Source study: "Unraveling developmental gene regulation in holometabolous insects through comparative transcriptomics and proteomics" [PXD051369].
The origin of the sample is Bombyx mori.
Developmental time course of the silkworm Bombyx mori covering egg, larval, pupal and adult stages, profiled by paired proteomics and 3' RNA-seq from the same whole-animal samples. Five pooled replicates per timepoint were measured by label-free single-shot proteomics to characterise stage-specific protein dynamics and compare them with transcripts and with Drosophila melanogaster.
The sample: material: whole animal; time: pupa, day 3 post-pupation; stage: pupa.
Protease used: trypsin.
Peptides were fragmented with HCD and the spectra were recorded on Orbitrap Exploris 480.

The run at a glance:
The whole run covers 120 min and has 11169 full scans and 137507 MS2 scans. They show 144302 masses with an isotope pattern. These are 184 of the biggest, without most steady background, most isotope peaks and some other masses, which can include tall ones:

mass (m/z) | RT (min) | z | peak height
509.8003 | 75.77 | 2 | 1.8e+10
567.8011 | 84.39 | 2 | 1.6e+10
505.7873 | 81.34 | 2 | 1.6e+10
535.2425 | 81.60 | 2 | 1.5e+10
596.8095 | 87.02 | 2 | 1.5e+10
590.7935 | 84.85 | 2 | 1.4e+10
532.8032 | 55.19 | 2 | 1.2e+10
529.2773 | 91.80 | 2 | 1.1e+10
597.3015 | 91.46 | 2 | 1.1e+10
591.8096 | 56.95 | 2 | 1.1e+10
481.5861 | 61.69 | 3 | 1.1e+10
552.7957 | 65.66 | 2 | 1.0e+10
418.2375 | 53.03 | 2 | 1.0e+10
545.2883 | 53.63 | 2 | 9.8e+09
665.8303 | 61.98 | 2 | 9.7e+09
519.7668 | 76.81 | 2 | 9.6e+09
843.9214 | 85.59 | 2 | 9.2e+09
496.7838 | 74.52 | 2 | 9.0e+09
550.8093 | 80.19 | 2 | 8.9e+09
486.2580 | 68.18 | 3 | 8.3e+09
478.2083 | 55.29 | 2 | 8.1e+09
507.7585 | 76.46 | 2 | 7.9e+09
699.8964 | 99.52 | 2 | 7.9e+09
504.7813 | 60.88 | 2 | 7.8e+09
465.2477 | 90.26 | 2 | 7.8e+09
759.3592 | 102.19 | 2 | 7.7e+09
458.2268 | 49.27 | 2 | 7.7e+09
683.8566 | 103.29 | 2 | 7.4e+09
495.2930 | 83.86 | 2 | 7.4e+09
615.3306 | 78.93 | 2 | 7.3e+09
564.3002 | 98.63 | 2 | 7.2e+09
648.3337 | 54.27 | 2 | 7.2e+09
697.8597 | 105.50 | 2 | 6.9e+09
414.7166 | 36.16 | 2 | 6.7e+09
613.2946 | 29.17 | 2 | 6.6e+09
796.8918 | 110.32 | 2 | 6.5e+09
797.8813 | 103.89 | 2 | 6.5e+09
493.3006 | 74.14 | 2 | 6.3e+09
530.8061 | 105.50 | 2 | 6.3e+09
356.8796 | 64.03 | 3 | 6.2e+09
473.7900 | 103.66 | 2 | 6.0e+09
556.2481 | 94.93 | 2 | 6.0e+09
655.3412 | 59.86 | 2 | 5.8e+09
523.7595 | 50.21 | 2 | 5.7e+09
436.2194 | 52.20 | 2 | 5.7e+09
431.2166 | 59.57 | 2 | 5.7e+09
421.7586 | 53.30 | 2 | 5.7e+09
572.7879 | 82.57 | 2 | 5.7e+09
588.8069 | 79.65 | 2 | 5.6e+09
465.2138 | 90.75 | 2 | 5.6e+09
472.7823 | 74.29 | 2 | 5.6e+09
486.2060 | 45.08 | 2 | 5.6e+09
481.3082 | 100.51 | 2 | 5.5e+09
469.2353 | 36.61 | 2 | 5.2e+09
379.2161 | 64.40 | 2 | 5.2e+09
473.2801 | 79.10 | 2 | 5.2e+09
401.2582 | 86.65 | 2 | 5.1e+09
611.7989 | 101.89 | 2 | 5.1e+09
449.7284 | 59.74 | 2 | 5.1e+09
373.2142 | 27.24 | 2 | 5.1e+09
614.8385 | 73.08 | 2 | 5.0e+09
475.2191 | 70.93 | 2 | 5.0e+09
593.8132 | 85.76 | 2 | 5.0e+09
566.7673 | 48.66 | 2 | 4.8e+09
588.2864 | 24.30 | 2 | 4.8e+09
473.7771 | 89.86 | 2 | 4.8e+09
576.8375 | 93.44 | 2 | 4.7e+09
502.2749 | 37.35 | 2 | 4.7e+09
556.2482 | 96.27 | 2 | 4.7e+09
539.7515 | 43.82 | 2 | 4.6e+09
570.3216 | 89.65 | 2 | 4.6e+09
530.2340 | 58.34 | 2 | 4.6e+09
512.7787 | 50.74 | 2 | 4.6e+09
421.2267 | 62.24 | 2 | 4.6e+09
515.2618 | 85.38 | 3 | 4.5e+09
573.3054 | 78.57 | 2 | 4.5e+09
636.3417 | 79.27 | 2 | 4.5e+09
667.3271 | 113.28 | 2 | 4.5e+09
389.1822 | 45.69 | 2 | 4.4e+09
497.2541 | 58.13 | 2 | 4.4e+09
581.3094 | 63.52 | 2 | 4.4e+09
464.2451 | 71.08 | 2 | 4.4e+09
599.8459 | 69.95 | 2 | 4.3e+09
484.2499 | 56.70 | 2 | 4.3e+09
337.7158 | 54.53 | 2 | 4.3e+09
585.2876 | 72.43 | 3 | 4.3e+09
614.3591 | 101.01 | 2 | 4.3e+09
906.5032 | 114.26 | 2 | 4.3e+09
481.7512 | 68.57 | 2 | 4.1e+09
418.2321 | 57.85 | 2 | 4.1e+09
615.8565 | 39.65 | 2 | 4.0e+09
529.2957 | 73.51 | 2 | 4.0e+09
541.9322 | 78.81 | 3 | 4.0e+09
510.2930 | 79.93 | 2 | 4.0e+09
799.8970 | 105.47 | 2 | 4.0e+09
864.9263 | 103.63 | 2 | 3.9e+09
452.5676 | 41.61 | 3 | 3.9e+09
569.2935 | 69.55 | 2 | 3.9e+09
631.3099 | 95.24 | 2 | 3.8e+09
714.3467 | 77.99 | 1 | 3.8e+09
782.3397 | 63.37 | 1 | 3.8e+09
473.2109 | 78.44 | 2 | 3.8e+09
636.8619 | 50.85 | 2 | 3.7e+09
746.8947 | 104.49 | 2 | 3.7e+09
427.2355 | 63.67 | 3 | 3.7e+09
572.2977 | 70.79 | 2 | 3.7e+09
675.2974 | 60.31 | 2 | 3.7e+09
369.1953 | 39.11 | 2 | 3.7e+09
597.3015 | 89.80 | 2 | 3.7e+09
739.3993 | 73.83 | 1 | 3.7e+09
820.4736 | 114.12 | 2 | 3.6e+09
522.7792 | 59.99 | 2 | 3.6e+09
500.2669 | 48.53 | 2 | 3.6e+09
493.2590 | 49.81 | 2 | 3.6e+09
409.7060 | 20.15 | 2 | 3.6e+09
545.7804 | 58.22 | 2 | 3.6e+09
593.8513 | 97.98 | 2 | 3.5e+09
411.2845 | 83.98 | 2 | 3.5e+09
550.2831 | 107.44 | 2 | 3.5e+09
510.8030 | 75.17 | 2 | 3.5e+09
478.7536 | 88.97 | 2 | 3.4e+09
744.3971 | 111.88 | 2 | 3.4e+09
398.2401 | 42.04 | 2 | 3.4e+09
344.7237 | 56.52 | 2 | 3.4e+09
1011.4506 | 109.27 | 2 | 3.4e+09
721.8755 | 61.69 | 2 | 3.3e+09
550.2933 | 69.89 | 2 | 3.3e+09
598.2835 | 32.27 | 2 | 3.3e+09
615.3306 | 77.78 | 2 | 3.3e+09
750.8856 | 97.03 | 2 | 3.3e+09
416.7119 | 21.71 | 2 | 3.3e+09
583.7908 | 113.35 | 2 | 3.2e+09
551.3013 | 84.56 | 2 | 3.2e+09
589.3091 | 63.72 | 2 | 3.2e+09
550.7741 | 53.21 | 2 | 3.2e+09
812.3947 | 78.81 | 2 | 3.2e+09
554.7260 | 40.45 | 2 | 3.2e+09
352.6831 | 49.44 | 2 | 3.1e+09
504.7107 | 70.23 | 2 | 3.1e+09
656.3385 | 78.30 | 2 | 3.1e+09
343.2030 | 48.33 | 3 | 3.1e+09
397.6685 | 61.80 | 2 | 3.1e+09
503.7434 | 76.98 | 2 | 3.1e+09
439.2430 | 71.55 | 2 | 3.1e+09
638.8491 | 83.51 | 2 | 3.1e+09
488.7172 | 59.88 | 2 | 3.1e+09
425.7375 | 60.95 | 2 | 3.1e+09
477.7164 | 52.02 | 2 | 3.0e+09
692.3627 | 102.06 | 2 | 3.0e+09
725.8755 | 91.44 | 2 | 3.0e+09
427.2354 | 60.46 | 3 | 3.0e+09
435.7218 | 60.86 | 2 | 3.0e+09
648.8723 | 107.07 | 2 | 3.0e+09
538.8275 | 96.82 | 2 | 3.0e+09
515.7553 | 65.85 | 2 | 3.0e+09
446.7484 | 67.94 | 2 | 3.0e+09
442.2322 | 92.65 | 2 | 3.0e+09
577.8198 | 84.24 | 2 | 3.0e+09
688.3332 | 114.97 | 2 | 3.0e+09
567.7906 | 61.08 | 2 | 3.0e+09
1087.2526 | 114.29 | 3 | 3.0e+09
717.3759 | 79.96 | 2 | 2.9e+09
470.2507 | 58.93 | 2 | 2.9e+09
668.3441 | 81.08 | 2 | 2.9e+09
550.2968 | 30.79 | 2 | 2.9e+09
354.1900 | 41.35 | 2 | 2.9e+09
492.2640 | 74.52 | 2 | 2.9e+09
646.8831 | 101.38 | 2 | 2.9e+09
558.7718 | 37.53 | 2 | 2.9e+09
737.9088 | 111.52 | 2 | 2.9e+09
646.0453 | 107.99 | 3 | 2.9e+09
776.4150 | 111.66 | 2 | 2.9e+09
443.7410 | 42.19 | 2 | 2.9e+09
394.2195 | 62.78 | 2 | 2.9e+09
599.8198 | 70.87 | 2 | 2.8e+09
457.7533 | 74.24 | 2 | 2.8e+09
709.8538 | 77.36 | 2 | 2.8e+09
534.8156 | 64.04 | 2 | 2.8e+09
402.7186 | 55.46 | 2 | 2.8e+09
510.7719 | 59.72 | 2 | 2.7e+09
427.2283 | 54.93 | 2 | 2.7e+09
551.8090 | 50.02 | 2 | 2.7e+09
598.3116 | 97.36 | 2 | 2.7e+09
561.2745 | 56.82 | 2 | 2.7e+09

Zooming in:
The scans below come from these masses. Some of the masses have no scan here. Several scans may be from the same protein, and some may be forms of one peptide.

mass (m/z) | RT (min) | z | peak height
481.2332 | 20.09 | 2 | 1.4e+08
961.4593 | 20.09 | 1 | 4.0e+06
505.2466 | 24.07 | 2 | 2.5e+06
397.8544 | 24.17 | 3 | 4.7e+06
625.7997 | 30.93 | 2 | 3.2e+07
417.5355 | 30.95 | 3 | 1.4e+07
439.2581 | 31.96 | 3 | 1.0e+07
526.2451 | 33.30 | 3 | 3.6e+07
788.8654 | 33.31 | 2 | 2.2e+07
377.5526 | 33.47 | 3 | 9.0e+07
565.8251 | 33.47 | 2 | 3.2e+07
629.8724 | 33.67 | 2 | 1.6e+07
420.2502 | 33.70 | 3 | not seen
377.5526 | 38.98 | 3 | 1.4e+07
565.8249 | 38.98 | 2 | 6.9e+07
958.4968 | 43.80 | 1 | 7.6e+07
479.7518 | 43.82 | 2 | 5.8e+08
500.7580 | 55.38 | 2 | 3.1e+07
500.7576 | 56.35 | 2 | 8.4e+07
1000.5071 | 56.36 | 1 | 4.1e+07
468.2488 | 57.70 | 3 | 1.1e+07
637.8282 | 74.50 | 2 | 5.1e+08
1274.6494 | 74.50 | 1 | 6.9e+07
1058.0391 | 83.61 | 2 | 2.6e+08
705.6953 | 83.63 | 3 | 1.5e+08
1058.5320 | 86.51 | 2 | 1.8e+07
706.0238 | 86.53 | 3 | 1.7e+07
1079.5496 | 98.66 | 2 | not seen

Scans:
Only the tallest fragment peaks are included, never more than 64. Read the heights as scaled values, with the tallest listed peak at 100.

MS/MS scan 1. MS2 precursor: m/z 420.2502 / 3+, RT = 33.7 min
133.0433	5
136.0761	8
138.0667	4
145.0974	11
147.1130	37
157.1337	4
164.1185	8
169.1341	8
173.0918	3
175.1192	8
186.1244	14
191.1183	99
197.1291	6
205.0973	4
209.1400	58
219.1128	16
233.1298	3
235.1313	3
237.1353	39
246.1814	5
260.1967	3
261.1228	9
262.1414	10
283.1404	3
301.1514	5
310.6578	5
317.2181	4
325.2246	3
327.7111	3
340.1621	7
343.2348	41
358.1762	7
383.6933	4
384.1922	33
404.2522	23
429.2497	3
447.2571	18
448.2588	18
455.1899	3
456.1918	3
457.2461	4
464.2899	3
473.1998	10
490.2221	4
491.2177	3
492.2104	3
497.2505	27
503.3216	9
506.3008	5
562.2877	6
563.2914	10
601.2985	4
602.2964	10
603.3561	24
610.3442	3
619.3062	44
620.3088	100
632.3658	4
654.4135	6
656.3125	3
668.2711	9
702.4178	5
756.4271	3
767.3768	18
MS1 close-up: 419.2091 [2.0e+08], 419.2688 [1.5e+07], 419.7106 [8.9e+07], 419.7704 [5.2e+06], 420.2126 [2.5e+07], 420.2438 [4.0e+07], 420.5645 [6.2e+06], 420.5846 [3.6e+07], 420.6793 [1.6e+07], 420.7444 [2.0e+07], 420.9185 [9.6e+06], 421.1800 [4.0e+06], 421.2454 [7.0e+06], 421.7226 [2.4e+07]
Assignment: KKLEQEVSGLK
Match probability: 90%
From: Myosin heavy chain, muscle (A0A8R2LWM4)
Identified fragments:
147.1130,y1
404.2522,y4
503.3216,y5
317.2181,y3
632.3658,y6
260.1967,y2
756.4271,b6
Probable second peptide in the scan: HVPYPVK (2+, m/z 420.24): b2 237.1353, y2 246.1814, y3 343.2348, b4 497.2505, y4 506.3008, y5 603.3561, y6 702.4178

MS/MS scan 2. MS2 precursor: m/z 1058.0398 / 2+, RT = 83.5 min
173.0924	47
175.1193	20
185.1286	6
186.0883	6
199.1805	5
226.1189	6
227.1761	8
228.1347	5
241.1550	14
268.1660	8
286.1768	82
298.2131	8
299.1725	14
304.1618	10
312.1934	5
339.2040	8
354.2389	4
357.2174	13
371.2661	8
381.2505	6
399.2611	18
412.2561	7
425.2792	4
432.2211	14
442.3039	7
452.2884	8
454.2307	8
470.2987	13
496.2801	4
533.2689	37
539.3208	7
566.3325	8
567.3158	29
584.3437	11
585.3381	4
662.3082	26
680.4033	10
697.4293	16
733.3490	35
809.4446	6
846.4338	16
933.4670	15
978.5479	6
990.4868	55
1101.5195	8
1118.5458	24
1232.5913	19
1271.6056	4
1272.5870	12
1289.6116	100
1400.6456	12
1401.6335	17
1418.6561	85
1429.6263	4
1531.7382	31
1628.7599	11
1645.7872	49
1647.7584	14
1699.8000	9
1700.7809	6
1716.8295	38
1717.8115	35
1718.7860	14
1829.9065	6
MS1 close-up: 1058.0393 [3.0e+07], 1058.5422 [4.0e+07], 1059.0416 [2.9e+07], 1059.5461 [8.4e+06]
Assignment: TALLANLEGNQGSLAETQER
Match probability: 99%
From: Myosin heavy chain, muscle (A0A8R2LWM4)
Identified fragments:
1289.6116,y12
1418.6561,y13
286.1768,b3
990.4868,y9
1645.7872,y15
173.0924,b2
1716.8295,y16
533.2689,y4
733.3490,y6
1531.7382,y14
567.3158,b6-17
662.3082,y5
1118.5458,y10
175.1193,y1
1232.5913,y11
399.2611,b4
1401.6335,y13-17
697.4293,b7
846.4338,y7
933.4670,y8
299.1725,int LAN
432.2211,y3
470.2987,b5
1400.6456,y13-18
1272.5870,y12-17
1628.7599,y15-17
584.3437,b6
304.1618,y2
680.4033,b7-17
1699.8000,y16-17
268.1660,b3-18
452.2884,b5-18
566.3325,b6-18
371.2661,a4
1101.5195,y10-17
298.2131,int ALL
227.1761,int LL
442.3039,a5
412.2561,int LLAN
1829.9065,y17
185.1286,int AL
381.2505,b4-18
186.0883,int AN
809.4446,b8-17
199.1805,int LL-28
228.1347,int NL
1271.6056,y12-18

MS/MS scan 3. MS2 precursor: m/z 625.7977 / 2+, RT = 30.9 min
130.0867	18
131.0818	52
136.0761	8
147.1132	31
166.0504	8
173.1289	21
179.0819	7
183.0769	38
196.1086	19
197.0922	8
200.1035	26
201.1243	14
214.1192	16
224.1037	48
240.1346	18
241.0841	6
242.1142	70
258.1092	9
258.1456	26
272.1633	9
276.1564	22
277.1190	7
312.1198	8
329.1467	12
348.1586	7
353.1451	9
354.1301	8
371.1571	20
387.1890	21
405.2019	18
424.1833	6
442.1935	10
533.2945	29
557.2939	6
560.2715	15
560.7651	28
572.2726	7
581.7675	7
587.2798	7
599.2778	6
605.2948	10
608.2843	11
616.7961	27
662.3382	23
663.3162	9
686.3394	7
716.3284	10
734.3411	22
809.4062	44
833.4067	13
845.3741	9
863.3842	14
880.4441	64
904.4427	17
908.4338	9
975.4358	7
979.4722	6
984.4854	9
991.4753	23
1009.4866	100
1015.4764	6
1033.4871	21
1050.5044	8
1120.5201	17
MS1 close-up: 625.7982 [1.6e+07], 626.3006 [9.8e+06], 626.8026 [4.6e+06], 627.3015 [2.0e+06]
Assignment: [Acetyl]-AQEAFEKEEK
Match probability: 80%
Not ruled out: something unlisted - 20%
From: Myosin heavy chain, muscle (A0A8R2LWM4), if the peptide is right
Identified fragments:
1009.4866,y8
242.1142,b2
880.4441,y7
224.1037,b2-18
809.4062,y6
147.1132,y1
533.2945,y4
560.7651,y9-17^2
616.7961,precursor-18^2
258.1456,y2-18
662.3382,y5
991.4753,y8-18
276.1564,y2
387.1890,y3-18
371.1571,b3
405.2019,y3
130.0867,y1-17
1120.5201,y9-17
214.1192,a2
560.2715,y9-18^2
329.1467,int QEA
442.1935,b4
353.1451,b3-18
258.1092,int QE
354.1301,b3-17
975.4358,b8
348.1586,int EAF
277.1190,int FE
424.1833,b4-18

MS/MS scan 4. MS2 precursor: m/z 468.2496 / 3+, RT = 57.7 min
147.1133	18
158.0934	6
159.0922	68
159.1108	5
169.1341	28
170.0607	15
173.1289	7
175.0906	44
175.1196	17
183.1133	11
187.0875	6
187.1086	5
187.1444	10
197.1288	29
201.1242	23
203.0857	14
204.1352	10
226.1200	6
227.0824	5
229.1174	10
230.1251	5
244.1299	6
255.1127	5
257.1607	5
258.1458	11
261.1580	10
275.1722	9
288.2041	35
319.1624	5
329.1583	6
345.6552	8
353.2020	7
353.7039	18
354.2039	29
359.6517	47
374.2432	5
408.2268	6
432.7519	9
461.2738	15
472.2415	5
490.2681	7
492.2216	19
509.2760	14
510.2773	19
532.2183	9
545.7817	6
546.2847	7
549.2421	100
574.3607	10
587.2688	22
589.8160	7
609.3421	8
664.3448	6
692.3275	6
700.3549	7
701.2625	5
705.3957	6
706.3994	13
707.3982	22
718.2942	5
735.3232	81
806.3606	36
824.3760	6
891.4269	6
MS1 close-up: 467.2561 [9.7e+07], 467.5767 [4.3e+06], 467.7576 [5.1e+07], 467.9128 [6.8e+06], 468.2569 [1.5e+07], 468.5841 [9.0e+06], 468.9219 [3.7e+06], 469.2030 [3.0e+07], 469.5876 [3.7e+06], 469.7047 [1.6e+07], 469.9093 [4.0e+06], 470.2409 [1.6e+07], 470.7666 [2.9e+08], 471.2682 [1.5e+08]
Assignment: KDVEDLELSVQK
Match probability: 90%
From: Myosin heavy chain, muscle (A0A8R2LWM4)
Identified fragments:
587.2688,b5
147.1133,y1
461.2738,y4
258.1458,y2-17
574.3607,y5
275.1722,y2
700.3549,b6
244.1299,b2
226.1200,b2-18
257.1607,y2-18
472.2415,b4
374.2432,y3

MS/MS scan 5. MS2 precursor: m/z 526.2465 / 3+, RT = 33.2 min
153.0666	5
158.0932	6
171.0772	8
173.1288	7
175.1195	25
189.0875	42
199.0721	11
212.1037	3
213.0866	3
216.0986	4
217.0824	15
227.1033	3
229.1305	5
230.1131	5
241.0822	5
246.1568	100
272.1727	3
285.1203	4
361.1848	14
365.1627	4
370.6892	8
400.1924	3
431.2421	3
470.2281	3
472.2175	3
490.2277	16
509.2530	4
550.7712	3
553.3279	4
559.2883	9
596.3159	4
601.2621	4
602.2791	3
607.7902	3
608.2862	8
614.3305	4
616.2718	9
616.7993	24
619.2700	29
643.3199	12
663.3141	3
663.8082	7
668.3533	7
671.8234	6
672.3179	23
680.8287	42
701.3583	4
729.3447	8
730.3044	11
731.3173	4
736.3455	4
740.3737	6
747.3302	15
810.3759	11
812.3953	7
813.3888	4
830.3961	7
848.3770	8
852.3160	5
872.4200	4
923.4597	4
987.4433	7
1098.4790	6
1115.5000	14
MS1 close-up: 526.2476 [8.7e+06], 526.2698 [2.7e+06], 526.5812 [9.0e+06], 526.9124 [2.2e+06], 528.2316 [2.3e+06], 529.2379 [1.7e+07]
Assignment: DTQDRLTQEEDAR
Match probability: 99%
From: Myosin heavy chain, muscle (A0A8R2LWM4)
Identified fragments:
246.1568,y2
189.0875,a2
680.8287,y11^2
619.2700,y5
175.1195,y1
616.7993,y10^2
672.3179,y11-17^2
490.2277,y4
217.0824,b2
747.3302,y6
361.1848,y3
199.0721,b2-18
730.3044,y6-17
559.2883,y9^2
616.2718,b5
608.2862,y10-17^2
848.3770,y7
830.3961,b7
812.3953,b7-18
671.8234,y11-18^2
158.0932,y1-17
229.1305,y2-17
230.1131,int TQ
365.1627,y6-18^2
601.2621,y5-18
212.1037,int TQ-18
400.1924,int QDR
472.2175,y4-18
550.7712,y9-17^2
607.7902,y10-18^2

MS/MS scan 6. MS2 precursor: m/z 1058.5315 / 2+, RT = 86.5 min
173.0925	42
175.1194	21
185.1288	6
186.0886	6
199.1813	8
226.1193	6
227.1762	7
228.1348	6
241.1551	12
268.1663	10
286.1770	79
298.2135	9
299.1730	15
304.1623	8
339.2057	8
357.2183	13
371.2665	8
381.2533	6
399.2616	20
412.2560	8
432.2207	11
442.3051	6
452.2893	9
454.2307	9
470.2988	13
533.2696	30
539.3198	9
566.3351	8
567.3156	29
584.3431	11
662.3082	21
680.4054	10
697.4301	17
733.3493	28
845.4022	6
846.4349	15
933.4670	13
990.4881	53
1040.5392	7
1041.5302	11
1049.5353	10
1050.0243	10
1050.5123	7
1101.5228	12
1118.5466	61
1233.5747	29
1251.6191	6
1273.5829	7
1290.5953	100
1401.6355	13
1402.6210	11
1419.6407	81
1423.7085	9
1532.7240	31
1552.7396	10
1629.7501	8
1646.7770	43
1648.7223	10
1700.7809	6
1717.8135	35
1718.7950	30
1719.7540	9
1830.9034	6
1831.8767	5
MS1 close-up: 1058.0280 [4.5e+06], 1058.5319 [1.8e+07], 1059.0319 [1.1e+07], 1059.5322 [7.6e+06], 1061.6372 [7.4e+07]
Compared with scan 2, this peptide measures about 0.98 Da heavier. The peaks in common include that scan's y3, y4, y5, y6, y7, y8, y9 and y10. Moved by the same mass: scan 2's y11 to 1233.5747, y12 to 1290.5953, y13 to 1419.6407, y14 to 1532.7240, y15 to 1646.7770.
Assignment: TALLANLEGN[Deamidated]QGSLAETQER
Match probability: 99%
From: Myosin heavy chain, muscle (A0A8R2LWM4)
Identified fragments:
1290.5953,y12
1419.6407,y13
286.1770,b3
1118.5466,y10
990.4881,y9
1646.7770,y15
173.0925,b2
1717.8135,y16
1532.7240,y14
533.2696,y4
567.3156,b6-17
1233.5747,y11
733.3493,y6
175.1194,y1
662.3082,y5
399.2616,b4
697.4301,b7
299.1730,int LAN
846.4349,y7
470.2988,b5
933.4670,y8
1401.6355,y13-18
1101.5228,y10-17
1402.6210,y13-17
432.2207,y3
584.3431,b6
1049.5353,precursor-18^2
680.4054,b7-17
268.1663,b3-18
1050.0243,precursor-17^2
452.2893,b5-18
298.2135,int ALL
1629.7501,y15-17
304.1623,y2
566.3351,b6-18
412.2560,int LLAN
199.1813,int LL-28
371.2665,a4
227.1762,int LL
185.1288,int AL
186.0886,int AN
1830.9034,y17
442.3051,a5
1700.7809,y16-17
381.2533,b4-18
228.1348,int NL

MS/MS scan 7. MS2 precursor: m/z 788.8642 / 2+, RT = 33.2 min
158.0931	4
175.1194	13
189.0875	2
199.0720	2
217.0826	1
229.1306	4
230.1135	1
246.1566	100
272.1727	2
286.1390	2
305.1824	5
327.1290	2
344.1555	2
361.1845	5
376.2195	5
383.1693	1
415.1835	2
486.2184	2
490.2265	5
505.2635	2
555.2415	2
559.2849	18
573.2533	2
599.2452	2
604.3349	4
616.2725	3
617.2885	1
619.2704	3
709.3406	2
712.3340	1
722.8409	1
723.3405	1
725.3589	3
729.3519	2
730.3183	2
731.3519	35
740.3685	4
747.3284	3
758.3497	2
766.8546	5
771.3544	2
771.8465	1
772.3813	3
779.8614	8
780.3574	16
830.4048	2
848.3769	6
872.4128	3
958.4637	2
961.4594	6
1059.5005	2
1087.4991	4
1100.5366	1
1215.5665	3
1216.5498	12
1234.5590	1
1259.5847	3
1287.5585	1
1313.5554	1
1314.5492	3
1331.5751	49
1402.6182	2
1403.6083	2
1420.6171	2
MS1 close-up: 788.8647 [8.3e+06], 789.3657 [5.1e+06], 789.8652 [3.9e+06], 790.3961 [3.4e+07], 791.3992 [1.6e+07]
Same neutral mass as scan 5, at another charge and at about the same time. Recurring here: scan 5's y1, y2, y3, y4, y5, y6, y7 and y9^2.
Assignment: DTQDRLTQEEDAR
Match probability: 99%
From: Myosin heavy chain, muscle (A0A8R2LWM4)
Identified fragments:
246.1566,y2
1331.5751,b11
731.3519,y12^2
559.2849,y9^2
780.3574,precursor-17^2
175.1194,y1
1216.5498,b10
779.8614,precursor-18^2
848.3769,y7
961.4594,y8
361.1845,y3
490.2265,y4
1087.4991,b9
158.0931,y1-17
229.1306,y2-17
1314.5492,b11-17
616.2725,b5
747.3284,y6
1215.5665,y10-17
619.2704,y5
1402.6182,b12
958.4637,b8
189.0875,a2
344.1555,y3-17
830.4048,b7
729.3519,b6
327.1290,b3-18
599.2452,b5-17
199.0720,b2-18
217.0826,b2
1313.5554,b11-18
1100.5366,y9-17
723.3405,y12-17^2 isotope
712.3340,b6-17
722.8409,y12-17^2
230.1135,int TQ

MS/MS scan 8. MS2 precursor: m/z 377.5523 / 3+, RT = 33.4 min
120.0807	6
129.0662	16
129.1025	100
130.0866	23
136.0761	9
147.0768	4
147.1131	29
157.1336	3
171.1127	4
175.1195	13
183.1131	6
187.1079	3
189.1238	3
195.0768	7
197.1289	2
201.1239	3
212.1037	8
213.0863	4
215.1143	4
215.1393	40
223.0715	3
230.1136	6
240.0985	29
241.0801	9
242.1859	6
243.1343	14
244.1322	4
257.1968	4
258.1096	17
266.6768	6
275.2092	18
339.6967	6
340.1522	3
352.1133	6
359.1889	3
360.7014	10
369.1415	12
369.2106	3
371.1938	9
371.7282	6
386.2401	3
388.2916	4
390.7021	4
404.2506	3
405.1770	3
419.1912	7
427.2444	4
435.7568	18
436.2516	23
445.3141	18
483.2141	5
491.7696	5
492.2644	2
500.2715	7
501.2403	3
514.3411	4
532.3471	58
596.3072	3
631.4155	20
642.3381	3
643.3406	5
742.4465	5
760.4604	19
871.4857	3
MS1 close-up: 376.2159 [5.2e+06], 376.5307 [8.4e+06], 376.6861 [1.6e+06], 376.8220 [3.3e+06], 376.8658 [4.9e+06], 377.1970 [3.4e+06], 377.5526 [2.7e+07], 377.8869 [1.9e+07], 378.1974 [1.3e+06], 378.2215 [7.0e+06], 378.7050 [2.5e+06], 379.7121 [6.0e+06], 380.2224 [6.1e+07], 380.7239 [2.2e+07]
Assignment: LEQEVSGLKK
Match probability: 99%
From: Myosin heavy chain, muscle (A0A8R2LWM4)
Identified fragments:
129.1025,y1-18
532.3471,y5
215.1393,a2
147.1131,y1
240.0985,int EQ-18
130.0866,y1-17
436.2516,y8-17^2
631.4155,y6
760.4604,y7
445.3141,y4
275.2092,y2
435.7568,y8-18^2
258.1096,int EQ
243.1343,b2
371.1938,b3
230.1136,int EQ-28
371.7282,y7-18^2
266.6768,y5^2
242.1859,int LK
483.2141,b4-17
742.4465,y7-18
257.1968,y2-18
244.1322,int VSG
388.2916,y3
171.1127,int GL
514.3411,y5-18
871.4857,y8-17
187.1079,int VS
386.2401,int SGLK

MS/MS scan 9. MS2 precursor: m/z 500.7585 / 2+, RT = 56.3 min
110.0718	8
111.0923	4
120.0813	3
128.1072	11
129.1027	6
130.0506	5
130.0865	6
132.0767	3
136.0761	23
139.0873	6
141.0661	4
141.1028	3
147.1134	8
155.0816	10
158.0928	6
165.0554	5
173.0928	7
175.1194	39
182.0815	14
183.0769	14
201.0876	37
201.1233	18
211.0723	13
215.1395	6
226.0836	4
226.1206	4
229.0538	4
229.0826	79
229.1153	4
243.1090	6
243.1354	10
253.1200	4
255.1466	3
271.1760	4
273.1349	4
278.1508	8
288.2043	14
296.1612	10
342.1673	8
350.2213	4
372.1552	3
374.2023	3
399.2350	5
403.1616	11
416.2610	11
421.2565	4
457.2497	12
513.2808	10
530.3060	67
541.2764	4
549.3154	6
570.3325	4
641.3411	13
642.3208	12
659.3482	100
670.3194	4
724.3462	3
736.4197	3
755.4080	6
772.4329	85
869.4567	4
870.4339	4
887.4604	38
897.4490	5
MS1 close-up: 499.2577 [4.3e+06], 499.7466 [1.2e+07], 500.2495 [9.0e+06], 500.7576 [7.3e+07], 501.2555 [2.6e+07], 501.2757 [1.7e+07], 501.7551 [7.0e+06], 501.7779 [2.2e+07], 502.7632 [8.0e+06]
Assignment: [Acetyl]-ADLENQLR
Match probability: 85%
Not ruled out: something unlisted - 15%
From: Myosin heavy chain, muscle (A0A8R2LWM4)
Identified fragments:
659.3482,y5
772.4329,y6
229.0826,b2
530.3060,y4
175.1194,y1
887.4604,y7
201.0876,a2
288.2043,y2
641.3411,y5-18
211.0723,b2-18
642.3208,y5-17
416.2610,y3
513.2808,y4-17
243.1354,int LE
342.1673,b3
243.1090,int NQ
755.4080,y6-17
215.1395,int LE-28
158.0928,y1-17
399.2350,y3-17
869.4567,y7-18
870.4339,y7-17
271.1760,y2-17
372.1552,int ENQ

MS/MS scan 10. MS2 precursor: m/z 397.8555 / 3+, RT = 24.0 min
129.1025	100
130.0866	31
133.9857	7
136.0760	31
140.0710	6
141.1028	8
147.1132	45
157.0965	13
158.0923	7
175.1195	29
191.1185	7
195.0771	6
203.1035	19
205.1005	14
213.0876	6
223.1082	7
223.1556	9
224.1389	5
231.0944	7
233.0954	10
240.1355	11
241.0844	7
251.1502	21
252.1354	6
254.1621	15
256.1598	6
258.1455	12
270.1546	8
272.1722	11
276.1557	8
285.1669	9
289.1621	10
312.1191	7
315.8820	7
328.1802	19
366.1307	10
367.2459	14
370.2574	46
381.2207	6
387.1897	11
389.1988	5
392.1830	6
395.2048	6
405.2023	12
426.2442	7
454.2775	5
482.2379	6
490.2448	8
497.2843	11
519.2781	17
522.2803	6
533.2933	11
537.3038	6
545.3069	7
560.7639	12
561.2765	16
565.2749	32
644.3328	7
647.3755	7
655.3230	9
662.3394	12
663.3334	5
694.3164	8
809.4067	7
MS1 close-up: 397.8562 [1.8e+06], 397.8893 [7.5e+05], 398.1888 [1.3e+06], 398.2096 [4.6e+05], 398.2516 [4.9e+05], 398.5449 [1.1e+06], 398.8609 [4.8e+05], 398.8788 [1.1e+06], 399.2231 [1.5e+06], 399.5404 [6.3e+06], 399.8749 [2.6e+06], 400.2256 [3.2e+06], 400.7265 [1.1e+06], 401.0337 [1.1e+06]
Assignment: AQ[Ammonia-loss]EAFEKEEK
Match probability: 70%
Not ruled out: something unlisted - 30%
From: Myosin heavy chain, muscle (A0A8R2LWM4), if the peptide is right
Identified fragments:
129.1025,y1-18
147.1132,y1
130.0866,y1-17
203.1035,y3^2
560.7639,y9^2
258.1455,y2-18
405.2023,y3
662.3394,y5
387.1897,y3-18
533.2933,y4
366.1307,b4-17
276.1557,y2
312.1191,b3
809.4067,y6
644.3328,y5-18
392.1830,precursor-17^3

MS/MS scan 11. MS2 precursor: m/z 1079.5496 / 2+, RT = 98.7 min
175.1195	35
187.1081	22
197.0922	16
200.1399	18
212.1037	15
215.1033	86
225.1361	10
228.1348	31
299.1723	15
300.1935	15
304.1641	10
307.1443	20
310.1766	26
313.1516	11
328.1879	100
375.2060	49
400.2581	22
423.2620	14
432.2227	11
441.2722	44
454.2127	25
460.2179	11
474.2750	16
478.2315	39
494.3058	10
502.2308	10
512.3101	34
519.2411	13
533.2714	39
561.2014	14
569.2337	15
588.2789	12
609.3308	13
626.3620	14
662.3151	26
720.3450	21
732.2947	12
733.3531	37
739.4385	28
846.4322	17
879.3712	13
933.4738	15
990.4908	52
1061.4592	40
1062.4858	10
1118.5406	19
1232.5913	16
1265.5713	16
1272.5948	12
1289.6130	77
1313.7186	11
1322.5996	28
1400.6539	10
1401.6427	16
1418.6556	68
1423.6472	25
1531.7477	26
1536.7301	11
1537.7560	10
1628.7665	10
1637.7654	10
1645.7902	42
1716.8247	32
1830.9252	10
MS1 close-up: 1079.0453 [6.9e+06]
Relative to scan 2, the neutral mass is about 43.02 Da heavier. Shared peaks include scan 2's y9, y10, y11, y12, y13, y14, y15 and y16.
Assignment: [Carbamyl]-TALLANLEGNQGSLAETQER
Match probability: 65%
Not ruled out: something unlisted - 35%
From: Myosin heavy chain, muscle (A0A8R2LWM4), if the peptide is right
Identified fragments:
1289.6130,y12
1418.6556,y13
990.4908,y9
1645.7902,y15
533.2714,y4
733.3531,y6
175.1195,y1
1716.8247,y16
662.3151,y5
1531.7477,y14
1118.5406,y10
846.4322,y7
1232.5913,y11
1401.6427,y13-17
933.4738,y8
299.1723,int LAN
609.3308,b6-18
1272.5948,y12-17
432.2227,y3
1628.7665,y15-17
304.1641,y2
1400.6539,y13-18

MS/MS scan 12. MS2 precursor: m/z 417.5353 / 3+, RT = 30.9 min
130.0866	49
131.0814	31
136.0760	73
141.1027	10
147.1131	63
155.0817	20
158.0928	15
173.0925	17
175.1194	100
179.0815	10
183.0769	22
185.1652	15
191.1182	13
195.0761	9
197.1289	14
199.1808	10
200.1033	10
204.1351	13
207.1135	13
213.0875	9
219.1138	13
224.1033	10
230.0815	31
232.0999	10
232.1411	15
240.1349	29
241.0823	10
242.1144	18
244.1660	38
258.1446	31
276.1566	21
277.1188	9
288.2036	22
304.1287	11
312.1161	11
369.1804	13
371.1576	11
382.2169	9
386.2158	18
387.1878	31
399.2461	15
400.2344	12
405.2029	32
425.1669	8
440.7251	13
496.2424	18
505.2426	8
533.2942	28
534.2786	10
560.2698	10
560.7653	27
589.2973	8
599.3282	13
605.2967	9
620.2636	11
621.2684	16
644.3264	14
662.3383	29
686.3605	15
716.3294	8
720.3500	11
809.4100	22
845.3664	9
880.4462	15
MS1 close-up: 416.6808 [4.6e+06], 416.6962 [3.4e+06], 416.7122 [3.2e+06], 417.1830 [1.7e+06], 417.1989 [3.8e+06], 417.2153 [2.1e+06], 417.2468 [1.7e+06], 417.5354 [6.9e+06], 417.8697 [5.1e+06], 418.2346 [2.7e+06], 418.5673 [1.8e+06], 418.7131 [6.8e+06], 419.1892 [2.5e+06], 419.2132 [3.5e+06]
Assignment: [Acetyl]-AQEAFEKEEK
Match probability: 85%
Not ruled out: something unlisted - 15%
From: Myosin heavy chain, muscle (A0A8R2LWM4)
Identified fragments:
147.1131,y1
130.0866,y1-17
405.2029,y3
258.1446,y2-18
387.1878,y3-18
662.3383,y5
533.2942,y4
560.7653,y9-17^2
809.4100,y6
276.1566,y2
496.2424,y8-18^2
242.1144,b2
880.4462,y7
644.3264,y5-18
440.7251,y7^2
371.1576,b3
560.2698,y9-18^2
224.1033,b2-18
425.1669,b4-17
505.2426,y8^2

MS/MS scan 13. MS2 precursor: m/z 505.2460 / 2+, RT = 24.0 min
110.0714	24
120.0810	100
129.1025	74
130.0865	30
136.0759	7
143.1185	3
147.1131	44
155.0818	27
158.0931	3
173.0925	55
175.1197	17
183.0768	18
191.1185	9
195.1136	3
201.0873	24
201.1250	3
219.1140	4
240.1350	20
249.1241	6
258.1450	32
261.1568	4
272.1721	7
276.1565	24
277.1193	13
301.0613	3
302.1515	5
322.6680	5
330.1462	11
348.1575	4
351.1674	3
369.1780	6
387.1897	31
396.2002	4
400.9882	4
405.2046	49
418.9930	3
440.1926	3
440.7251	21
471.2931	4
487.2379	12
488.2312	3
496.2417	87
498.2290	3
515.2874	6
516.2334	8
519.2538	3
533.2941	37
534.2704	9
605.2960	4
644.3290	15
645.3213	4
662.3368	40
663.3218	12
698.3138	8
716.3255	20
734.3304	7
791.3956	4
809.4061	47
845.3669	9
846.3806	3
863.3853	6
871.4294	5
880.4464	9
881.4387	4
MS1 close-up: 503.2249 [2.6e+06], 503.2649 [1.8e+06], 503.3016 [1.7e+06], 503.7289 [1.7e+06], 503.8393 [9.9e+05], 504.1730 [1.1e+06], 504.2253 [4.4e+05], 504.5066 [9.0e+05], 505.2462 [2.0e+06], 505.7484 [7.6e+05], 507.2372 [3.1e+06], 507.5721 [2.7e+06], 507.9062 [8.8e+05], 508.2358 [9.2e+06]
Relative to scan 12, this peptide measures about 241.11 Da lighter. Shared peaks include that scan's y1, y2, y4, y5, y6, y7 and y7^2.
Assignment: EAFEKEEK
Match probability: 99%
From: Myosin heavy chain, muscle (A0A8R2LWM4)
Identified fragments:
120.0810,Imm-F
496.2417,precursor-18^2
129.1025,y1-18
173.0925,a2
809.4061,y6
147.1131,y1
662.3368,y5
533.2941,y4
258.1450,y2-18
387.1897,y3-18
130.0865,y1-17
276.1565,y2
201.0873,b2
440.7251,y7^2
716.3255,b6-18
183.0768,b2-18
644.3290,y5-18
277.1193,int FE
330.1462,b3-18
880.4464,y7
191.1185,int AF-28
845.3669,b7-18
516.2334,int EKEE
734.3304,b6
515.2874,y4-18
863.3853,b7
249.1241,int FE-28
322.6680,y5-18^2
791.3956,y6-18
219.1140,int AF
348.1575,b3
605.2960,b5
396.2002,y6-18^2

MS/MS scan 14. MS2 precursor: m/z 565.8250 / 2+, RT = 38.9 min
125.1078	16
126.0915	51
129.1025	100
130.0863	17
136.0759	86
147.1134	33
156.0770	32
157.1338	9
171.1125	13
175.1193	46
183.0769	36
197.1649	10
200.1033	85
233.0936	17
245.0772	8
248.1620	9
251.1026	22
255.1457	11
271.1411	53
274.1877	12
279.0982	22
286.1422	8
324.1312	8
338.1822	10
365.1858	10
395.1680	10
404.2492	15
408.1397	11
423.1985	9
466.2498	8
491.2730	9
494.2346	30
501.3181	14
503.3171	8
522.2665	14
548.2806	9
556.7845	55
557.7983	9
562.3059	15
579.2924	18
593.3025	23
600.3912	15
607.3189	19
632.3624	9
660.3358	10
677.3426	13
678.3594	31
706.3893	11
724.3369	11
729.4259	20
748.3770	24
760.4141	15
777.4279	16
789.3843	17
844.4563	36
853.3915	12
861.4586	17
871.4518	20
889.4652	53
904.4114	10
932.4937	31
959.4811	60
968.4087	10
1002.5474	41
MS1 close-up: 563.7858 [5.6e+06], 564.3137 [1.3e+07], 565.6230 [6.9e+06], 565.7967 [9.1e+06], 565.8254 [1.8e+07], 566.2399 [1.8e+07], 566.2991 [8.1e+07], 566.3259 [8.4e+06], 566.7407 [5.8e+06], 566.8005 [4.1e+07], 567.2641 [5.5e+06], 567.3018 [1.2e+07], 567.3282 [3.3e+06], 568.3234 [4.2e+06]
Against scan 1, the neutral mass is about 128.09 Da lighter. The peaks in common include scan 1's y1, y4, y5 and y6.
Assignment: KLEQEVSGLK
Match probability: 90%
From: Myosin heavy chain, muscle (A0A8R2LWM4)
Identified fragments:
129.1025,y1-18
889.4652,y8
1002.5474,y9
147.1134,y1
871.4518,b8
130.0863,y1-17
404.2492,y4
760.4141,y7
632.3624,y6
503.3171,y5
Probable second peptide in the scan: YDEMVEAM[Oxidation]K (2+, m/z 566.24): b2 279.0982, y3 365.1858, b3 408.1397, y6 724.3369, y8 968.4087

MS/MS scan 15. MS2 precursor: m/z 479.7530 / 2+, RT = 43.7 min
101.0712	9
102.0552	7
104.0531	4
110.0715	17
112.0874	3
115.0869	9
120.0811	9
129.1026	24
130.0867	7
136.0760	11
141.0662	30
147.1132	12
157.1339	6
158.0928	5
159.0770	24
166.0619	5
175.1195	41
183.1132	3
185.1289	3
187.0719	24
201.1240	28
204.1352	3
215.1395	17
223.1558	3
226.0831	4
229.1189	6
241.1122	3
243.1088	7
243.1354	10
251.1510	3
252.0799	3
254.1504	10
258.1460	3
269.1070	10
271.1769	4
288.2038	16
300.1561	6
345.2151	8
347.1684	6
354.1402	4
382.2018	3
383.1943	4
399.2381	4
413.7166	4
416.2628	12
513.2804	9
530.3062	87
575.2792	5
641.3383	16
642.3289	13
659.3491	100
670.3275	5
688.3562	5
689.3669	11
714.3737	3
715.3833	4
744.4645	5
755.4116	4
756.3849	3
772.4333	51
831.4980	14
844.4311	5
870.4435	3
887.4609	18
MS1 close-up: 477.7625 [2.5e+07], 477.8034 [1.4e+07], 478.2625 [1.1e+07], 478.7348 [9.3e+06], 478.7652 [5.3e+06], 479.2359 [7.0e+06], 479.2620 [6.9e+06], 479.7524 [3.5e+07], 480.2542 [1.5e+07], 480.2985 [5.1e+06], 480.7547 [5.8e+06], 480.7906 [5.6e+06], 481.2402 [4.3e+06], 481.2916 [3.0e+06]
Against scan 9, the neutral mass is about 42.01 Da lighter. Shared peaks include scan 9's y1, y2, y3, y4, y5, y6 and y7. Shifted by that mass: scan 9's b2 to 187.0719, b3 to 300.1561.
Assignment: ADLENQLR
Match probability: 99%
From: Myosin heavy chain, muscle (A0A8R2LWM4)
Identified fragments:
659.3491,y5
530.3062,y4
772.4333,y6
175.1195,y1
201.1240,int DL-28
187.0719,b2
159.0770,a2
887.4609,y7
215.1395,int LE-28
288.2038,y2
641.3383,y5-18
642.3289,y5-17
416.2628,y3
243.1354,int LE
513.2804,y4-17
101.0712,Imm-Q
243.1088,int NQ
102.0552,Imm-E
300.1561,b3
229.1189,int DL
158.0928,y1-17
271.1769,y2-17
755.4116,y6-17
399.2381,y3-17
112.0874,Imm-R-17

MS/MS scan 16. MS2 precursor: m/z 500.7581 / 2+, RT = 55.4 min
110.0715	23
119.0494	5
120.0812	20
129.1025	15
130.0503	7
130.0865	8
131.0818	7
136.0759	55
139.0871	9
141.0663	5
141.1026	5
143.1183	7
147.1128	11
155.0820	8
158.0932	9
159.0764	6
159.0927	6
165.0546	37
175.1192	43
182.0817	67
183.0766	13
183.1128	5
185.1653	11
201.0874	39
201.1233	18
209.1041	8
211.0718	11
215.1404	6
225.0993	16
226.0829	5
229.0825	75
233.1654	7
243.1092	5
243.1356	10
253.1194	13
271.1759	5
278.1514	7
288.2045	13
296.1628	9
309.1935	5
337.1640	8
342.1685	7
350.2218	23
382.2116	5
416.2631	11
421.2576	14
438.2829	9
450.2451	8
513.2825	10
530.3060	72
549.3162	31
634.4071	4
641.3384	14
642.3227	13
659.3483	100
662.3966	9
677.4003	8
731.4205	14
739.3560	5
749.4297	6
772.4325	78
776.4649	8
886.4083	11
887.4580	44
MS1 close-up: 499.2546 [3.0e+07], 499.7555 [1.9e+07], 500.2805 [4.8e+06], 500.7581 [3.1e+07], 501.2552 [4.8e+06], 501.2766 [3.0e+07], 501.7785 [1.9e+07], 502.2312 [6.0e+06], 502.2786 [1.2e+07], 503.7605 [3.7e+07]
Same precursor as scan 9. Recurring here: scan 9's b3, y1, y2, y3, y4, y5, y6 and y7.
Assignment: [Acetyl]-ADLENQLR
Match probability: 85%
Not ruled out: something unlisted - 15%
From: Myosin heavy chain, muscle (A0A8R2LWM4)
Identified fragments:
659.3483,y5
772.4325,y6
229.0825,b2
530.3060,y4
887.4580,y7
175.1192,y1
201.0874,a2
641.3384,y5-18
288.2045,y2
642.3227,y5-17
416.2631,y3
211.0718,b2-18
513.2825,y4-17
243.1356,int LE
158.0932,y1-17
342.1685,b3
215.1404,int LE-28
243.1092,int NQ
271.1759,y2-17

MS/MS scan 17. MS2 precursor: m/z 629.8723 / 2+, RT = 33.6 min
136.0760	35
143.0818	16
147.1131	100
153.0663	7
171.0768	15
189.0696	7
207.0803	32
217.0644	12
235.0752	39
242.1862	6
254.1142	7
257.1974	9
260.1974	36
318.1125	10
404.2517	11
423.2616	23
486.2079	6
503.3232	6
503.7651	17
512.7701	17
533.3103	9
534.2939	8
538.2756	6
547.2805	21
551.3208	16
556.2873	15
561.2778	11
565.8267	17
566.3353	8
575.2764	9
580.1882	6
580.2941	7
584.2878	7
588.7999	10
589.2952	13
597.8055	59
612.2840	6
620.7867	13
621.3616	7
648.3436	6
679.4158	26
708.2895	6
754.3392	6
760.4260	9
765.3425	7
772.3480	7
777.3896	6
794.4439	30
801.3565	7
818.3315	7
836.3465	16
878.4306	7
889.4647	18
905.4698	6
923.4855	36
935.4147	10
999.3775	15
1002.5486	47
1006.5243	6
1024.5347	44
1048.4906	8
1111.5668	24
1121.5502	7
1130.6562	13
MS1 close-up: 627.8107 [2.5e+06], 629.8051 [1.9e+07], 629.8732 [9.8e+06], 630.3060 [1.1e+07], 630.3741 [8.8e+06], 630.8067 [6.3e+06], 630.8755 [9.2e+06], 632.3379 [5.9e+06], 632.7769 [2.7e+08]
Same neutral mass as scan 1, in a different charge state and at about the same time. Recurring here: scan 1's y1, y2, y4 and y5.
Assignment: KKLEQEVSGLK
Match probability: 99%
From: Myosin heavy chain, muscle (A0A8R2LWM4)
Identified fragments:
147.1131,y1
1002.5486,y9
260.1974,y2
889.4647,y8
565.8267,y10^2
404.2517,y4
257.1974,b2
760.4260,y7
621.3616,precursor-17^2
242.1862,y2-18
503.3232,y5

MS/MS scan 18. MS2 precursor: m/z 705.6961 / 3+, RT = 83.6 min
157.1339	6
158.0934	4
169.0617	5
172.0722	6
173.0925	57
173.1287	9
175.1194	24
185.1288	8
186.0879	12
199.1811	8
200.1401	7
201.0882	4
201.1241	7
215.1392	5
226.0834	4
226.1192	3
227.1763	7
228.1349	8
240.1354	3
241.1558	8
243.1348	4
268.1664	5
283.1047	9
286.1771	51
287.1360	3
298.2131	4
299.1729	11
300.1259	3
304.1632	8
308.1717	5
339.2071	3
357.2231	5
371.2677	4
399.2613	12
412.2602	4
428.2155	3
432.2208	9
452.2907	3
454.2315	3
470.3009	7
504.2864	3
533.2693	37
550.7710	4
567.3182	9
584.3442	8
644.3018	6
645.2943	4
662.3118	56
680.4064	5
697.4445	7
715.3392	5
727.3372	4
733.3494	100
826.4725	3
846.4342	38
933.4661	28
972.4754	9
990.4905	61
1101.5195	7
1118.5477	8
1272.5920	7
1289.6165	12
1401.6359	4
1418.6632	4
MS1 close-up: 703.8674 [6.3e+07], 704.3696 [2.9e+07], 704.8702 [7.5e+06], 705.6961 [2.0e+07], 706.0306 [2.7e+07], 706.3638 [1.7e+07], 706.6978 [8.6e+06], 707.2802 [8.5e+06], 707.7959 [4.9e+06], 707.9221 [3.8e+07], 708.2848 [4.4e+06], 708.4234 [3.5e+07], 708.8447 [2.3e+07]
Same neutral mass as scan 2, in a different charge state and at about the same time. The peaks in common include scan 2's y5, y6, y7, y8, y9, y10, y12 and y13.
Assignment: TALLANLEGNQGSLAETQER
Match probability: 99%
From: Myosin heavy chain, muscle (A0A8R2LWM4)
Identified fragments:
733.3494,y6
990.4905,y9
173.0925,b2
662.3118,y5
286.1771,b3
846.4342,y7
533.2693,y4
933.4661,y8
175.1194,y1
399.2613,b4
186.0879,int AN
1289.6165,y12
299.1729,int LAN
567.3182,b6-17
972.4754,y9-18
432.2208,y3
173.1287,int SL-28
304.1632,y2
185.1288,int AL
228.1349,int NL
1118.5477,y10
199.1811,int LL-28
584.3442,b6
1101.5195,y10-17
227.1763,int LL
200.1401,int NL-28
1272.5920,y12-17
470.3009,b5
201.1241,int SL
172.0722,int GN
644.3018,y5-18
157.1339,int AL-28
715.3392,y6-18
680.4064,b7-17
268.1664,b3-18
215.1392,int LE-28
158.0934,y1-17
201.0882,int AE
243.1348,int LE
371.2677,a4
412.2602,int LLAN
550.7710,y10-18^2
1418.6632,y13
1401.6359,y13-17
298.2131,int ALL
826.4725,b8
428.2155,int ANLE
287.1360,y2-17
452.2907,b5-18

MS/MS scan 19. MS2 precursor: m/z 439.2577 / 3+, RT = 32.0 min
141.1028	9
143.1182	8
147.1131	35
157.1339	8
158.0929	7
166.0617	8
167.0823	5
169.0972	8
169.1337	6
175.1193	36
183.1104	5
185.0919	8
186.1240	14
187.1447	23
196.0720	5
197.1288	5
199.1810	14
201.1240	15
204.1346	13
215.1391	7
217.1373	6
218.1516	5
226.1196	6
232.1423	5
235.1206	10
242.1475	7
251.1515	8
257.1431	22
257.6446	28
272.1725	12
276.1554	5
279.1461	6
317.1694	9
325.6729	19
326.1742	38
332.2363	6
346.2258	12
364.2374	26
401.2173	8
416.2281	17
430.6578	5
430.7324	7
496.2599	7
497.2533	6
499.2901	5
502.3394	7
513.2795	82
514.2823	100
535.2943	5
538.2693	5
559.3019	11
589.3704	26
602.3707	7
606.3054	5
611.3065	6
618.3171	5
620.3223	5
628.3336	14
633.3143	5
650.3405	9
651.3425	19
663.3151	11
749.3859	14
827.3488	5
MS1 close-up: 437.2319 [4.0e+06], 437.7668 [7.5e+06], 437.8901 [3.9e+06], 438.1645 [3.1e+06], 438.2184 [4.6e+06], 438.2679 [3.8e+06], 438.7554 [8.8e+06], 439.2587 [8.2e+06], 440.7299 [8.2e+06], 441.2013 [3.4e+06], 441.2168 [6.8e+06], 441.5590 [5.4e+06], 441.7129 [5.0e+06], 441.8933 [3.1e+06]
Assignment: KLEQEVSGLK[Carbamidomethyl]K
Match probability: 35%
Not ruled out: something unlisted - 65%
From: Myosin heavy chain, muscle (A0A8R2LWM4), if the peptide is right
Identified fragments:
147.1131,y1
589.3704,y5
628.3336,b5
502.3394,y4
611.3065,b5-17
499.2901,b4

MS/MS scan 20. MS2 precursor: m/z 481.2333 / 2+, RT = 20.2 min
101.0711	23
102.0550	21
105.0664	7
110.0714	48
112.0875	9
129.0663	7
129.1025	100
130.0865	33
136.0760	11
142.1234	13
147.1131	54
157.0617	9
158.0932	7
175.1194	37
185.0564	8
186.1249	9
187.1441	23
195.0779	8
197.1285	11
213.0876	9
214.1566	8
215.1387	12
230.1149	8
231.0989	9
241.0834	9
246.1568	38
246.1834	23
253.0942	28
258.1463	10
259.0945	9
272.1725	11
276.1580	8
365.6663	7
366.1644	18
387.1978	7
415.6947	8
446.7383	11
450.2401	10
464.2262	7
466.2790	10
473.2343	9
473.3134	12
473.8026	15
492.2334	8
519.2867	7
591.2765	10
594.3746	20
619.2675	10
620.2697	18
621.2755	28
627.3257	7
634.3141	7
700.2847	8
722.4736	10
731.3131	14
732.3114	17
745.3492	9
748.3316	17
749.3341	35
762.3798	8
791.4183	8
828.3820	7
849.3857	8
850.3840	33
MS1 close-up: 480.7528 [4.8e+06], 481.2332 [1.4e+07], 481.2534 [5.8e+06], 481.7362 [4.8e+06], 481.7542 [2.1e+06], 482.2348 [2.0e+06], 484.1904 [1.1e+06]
Relative to scan 7, the neutral mass is about 615.26 Da lighter. The peaks in common include scan 7's y1, y2 and y5. Shifted by that mass: that scan's b7 to 215.1387 (b2 here).
Assignment: LTQEEDAR
Match probability: 90%
From: Myosin heavy chain, muscle (A0A8R2LWM4)
Identified fragments:
246.1568,y2
175.1194,y1
187.1441,a2
101.0711,Imm-Q
102.0550,Imm-E
215.1387,b2
197.1285,b2-18
619.2675,y5
112.0875,Imm-R-17
158.0932,y1-17

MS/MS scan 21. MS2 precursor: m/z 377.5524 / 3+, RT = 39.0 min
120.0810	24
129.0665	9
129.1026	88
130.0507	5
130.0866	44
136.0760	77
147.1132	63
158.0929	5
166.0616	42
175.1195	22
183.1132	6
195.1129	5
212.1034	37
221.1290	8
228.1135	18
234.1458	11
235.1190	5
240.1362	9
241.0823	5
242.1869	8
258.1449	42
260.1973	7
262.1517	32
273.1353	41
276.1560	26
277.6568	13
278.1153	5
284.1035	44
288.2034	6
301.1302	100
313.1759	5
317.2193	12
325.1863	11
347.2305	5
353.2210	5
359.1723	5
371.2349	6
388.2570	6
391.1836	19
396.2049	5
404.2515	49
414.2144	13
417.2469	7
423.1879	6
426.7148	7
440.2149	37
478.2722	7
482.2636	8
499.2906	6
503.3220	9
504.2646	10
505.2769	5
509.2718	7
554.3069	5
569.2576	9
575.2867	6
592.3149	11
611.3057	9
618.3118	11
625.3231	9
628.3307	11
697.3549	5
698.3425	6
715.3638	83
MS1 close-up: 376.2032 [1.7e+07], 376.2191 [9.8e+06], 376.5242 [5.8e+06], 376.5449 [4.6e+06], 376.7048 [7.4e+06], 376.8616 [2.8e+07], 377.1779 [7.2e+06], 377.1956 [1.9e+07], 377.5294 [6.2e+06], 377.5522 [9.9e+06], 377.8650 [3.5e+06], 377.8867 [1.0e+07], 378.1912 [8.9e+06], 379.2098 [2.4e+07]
The same neutral mass as scan 14, in a different charge state and at about the same time. Shared peaks include scan 14's y1, y4 and y5.
Assignment: KLEQEVSGLK
Match probability: 99%
From: Myosin heavy chain, muscle (A0A8R2LWM4)
Identified fragments:
129.1026,y1-18
147.1132,y1
404.2515,y4
130.0866,y1-17
317.2193,y3
628.3307,b5
611.3057,b5-17
503.3220,y5
242.1869,b2
482.2636,b4-17
260.1973,y2
499.2906,b4
353.2210,b3-18

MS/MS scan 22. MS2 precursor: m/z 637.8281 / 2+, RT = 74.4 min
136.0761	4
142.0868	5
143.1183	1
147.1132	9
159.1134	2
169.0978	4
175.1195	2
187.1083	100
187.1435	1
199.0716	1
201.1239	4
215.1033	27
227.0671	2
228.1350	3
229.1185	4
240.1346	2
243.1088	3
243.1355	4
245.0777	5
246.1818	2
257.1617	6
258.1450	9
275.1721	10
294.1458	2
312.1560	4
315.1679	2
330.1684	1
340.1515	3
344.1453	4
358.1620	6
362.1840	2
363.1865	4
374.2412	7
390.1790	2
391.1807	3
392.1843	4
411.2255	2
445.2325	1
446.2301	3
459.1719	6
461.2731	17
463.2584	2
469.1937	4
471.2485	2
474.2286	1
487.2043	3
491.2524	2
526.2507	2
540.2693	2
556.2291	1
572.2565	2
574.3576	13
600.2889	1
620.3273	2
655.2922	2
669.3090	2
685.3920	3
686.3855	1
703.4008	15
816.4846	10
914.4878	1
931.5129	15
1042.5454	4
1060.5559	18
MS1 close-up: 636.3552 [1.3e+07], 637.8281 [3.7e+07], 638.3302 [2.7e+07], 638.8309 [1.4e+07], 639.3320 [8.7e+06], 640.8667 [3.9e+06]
Compared with scan 4, the neutral mass is about 128.09 Da lighter. Recurring here: that scan's y1, y2, y3, y4 and y5. Shifted by that mass: scan 4's b5 to 459.1719 (b4 here), b6 to 572.2565 (b5 here).
Assignment: DVEDLELSVQK
Match probability: 99%
From: Myosin heavy chain, muscle (A0A8R2LWM4)
Identified fragments:
187.1083,a2
215.1033,b2
1060.5559,y9
461.2731,y4
703.4008,y6
931.5129,y8
574.3576,y5
275.1721,y2
816.4846,y7
147.1132,y1
258.1450,y2-17
374.2412,y3
459.1719,b4
358.1620,int EDL
257.1617,y2-18
245.0777,int ED
344.1453,b3
1042.5454,y9-18
201.1239,int LS
243.1355,int LE
312.1560,int ELS-18
229.1185,int VE
685.3920,y6-18
340.1515,int EDL-18
228.1350,int VQ
487.2043,int EDLE
227.0671,int ED-18
572.2565,b5
471.2485,int DLEL
315.1679,int SVQ
330.1684,int ELS
914.4878,y8-17

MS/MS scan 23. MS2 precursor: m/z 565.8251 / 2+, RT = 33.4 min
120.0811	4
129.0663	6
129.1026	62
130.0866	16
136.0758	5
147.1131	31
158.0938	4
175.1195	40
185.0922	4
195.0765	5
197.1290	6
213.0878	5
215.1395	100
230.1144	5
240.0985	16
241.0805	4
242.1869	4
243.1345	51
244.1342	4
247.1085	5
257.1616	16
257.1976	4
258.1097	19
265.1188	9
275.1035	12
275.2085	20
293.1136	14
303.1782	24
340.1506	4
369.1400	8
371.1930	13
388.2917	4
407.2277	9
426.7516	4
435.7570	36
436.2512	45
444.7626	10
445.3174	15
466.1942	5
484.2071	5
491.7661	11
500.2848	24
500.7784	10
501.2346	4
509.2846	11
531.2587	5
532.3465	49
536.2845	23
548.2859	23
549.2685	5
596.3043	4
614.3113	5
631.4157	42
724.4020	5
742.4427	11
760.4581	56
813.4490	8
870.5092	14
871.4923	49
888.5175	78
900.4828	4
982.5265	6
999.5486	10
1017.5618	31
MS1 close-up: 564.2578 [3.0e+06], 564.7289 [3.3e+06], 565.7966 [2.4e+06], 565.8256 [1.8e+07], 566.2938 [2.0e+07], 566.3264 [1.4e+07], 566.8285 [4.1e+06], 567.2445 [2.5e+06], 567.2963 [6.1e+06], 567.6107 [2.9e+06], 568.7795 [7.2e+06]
Same neutral mass as scan 8, in a different charge state and at about the same time. Shared peaks include that scan's b3, y1, y2, y3, y4, y5, y6 and y7.
Assignment: LEQEVSGLKK
Match probability: 99%
From: Myosin heavy chain, muscle (A0A8R2LWM4)
Identified fragments:
215.1395,a2
888.5175,y8
129.1026,y1-18
760.4581,y7
243.1345,b2
532.3465,y5
871.4923,y8-17
436.2512,y8-17^2
631.4157,y6
435.7570,y8-18^2
147.1131,y1
1017.5618,y9
275.2085,y2
258.1097,int EQ
130.0866,y1-17
240.0985,int EQ-18
445.3174,y4
870.5092,y8-18
371.1930,b3
509.2846,y9^2
742.4427,y7-18
999.5486,y9-18
444.7626,y8^2
230.1144,int EQ-28
242.1869,int LK
257.1976,y2-18
388.2917,y3

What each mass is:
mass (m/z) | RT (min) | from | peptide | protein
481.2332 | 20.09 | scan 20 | LTQEEDAR | Myosin heavy chain, muscle (A0A8R2LWM4)
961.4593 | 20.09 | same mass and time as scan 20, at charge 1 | LTQEEDAR | Myosin heavy chain, muscle (A0A8R2LWM4)
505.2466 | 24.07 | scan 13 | EAFEKEEK | Myosin heavy chain, muscle (A0A8R2LWM4)
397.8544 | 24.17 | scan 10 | AQ[Ammonia-loss]EAFEKEEK (uncertain) | Myosin heavy chain, muscle (A0A8R2LWM4), if the peptide is right
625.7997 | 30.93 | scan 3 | [Acetyl]-AQEAFEKEEK (uncertain) | Myosin heavy chain, muscle (A0A8R2LWM4), if the peptide is right
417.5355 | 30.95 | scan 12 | [Acetyl]-AQEAFEKEEK | Myosin heavy chain, muscle (A0A8R2LWM4)
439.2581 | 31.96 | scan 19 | KLEQEVSGLK[Carbamidomethyl]K (only a guess) | Myosin heavy chain, muscle (A0A8R2LWM4), if the peptide is right
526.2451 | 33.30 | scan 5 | DTQDRLTQEEDAR | Myosin heavy chain, muscle (A0A8R2LWM4)
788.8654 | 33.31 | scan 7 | DTQDRLTQEEDAR | Myosin heavy chain, muscle (A0A8R2LWM4)
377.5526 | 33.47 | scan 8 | LEQEVSGLKK | Myosin heavy chain, muscle (A0A8R2LWM4)
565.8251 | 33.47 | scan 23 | LEQEVSGLKK | Myosin heavy chain, muscle (A0A8R2LWM4)
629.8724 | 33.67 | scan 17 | KKLEQEVSGLK | Myosin heavy chain, muscle (A0A8R2LWM4)
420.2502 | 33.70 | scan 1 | KKLEQEVSGLK | Myosin heavy chain, muscle (A0A8R2LWM4)
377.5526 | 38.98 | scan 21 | KLEQEVSGLK | Myosin heavy chain, muscle (A0A8R2LWM4)
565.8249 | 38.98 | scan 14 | KLEQEVSGLK | Myosin heavy chain, muscle (A0A8R2LWM4)
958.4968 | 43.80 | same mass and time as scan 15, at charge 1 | ADLENQLR | Myosin heavy chain, muscle (A0A8R2LWM4)
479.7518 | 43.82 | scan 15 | ADLENQLR | Myosin heavy chain, muscle (A0A8R2LWM4)
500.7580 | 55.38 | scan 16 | [Acetyl]-ADLENQLR | Myosin heavy chain, muscle (A0A8R2LWM4)
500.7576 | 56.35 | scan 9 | [Acetyl]-ADLENQLR | Myosin heavy chain, muscle (A0A8R2LWM4)
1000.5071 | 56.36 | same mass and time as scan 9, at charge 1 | [Acetyl]-ADLENQLR | Myosin heavy chain, muscle (A0A8R2LWM4)
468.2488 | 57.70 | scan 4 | KDVEDLELSVQK | Myosin heavy chain, muscle (A0A8R2LWM4)
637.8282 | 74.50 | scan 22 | DVEDLELSVQK | Myosin heavy chain, muscle (A0A8R2LWM4)
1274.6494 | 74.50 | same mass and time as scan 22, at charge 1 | DVEDLELSVQK | Myosin heavy chain, muscle (A0A8R2LWM4)
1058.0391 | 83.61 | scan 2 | TALLANLEGNQGSLAETQER | Myosin heavy chain, muscle (A0A8R2LWM4)
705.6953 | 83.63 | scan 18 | TALLANLEGNQGSLAETQER | Myosin heavy chain, muscle (A0A8R2LWM4)
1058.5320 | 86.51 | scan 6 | TALLANLEGN[Deamidated]QGSLAETQER | Myosin heavy chain, muscle (A0A8R2LWM4)
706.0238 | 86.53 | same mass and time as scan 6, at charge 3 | TALLANLEGN[Deamidated]QGSLAETQER | Myosin heavy chain, muscle (A0A8R2LWM4)
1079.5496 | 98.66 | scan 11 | [Carbamyl]-TALLANLEGNQGSLAETQER (uncertain) | Myosin heavy chain, muscle (A0A8R2LWM4), if the peptide is right

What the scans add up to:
- Scans 1, 2, 4, 5, 6, 7, 8, 9, 12, 13, 14, 15, 16, 17, 18, 20, 21, 22 and 23: 11 peptides of Myosin heavy chain, muscle (A0A8R2LWM4). These scans cover residues 862-871, 888-907, 916-936 and 944-966 of its 1965 residues. Scans 3, 10, 11 and 19 may belong here too.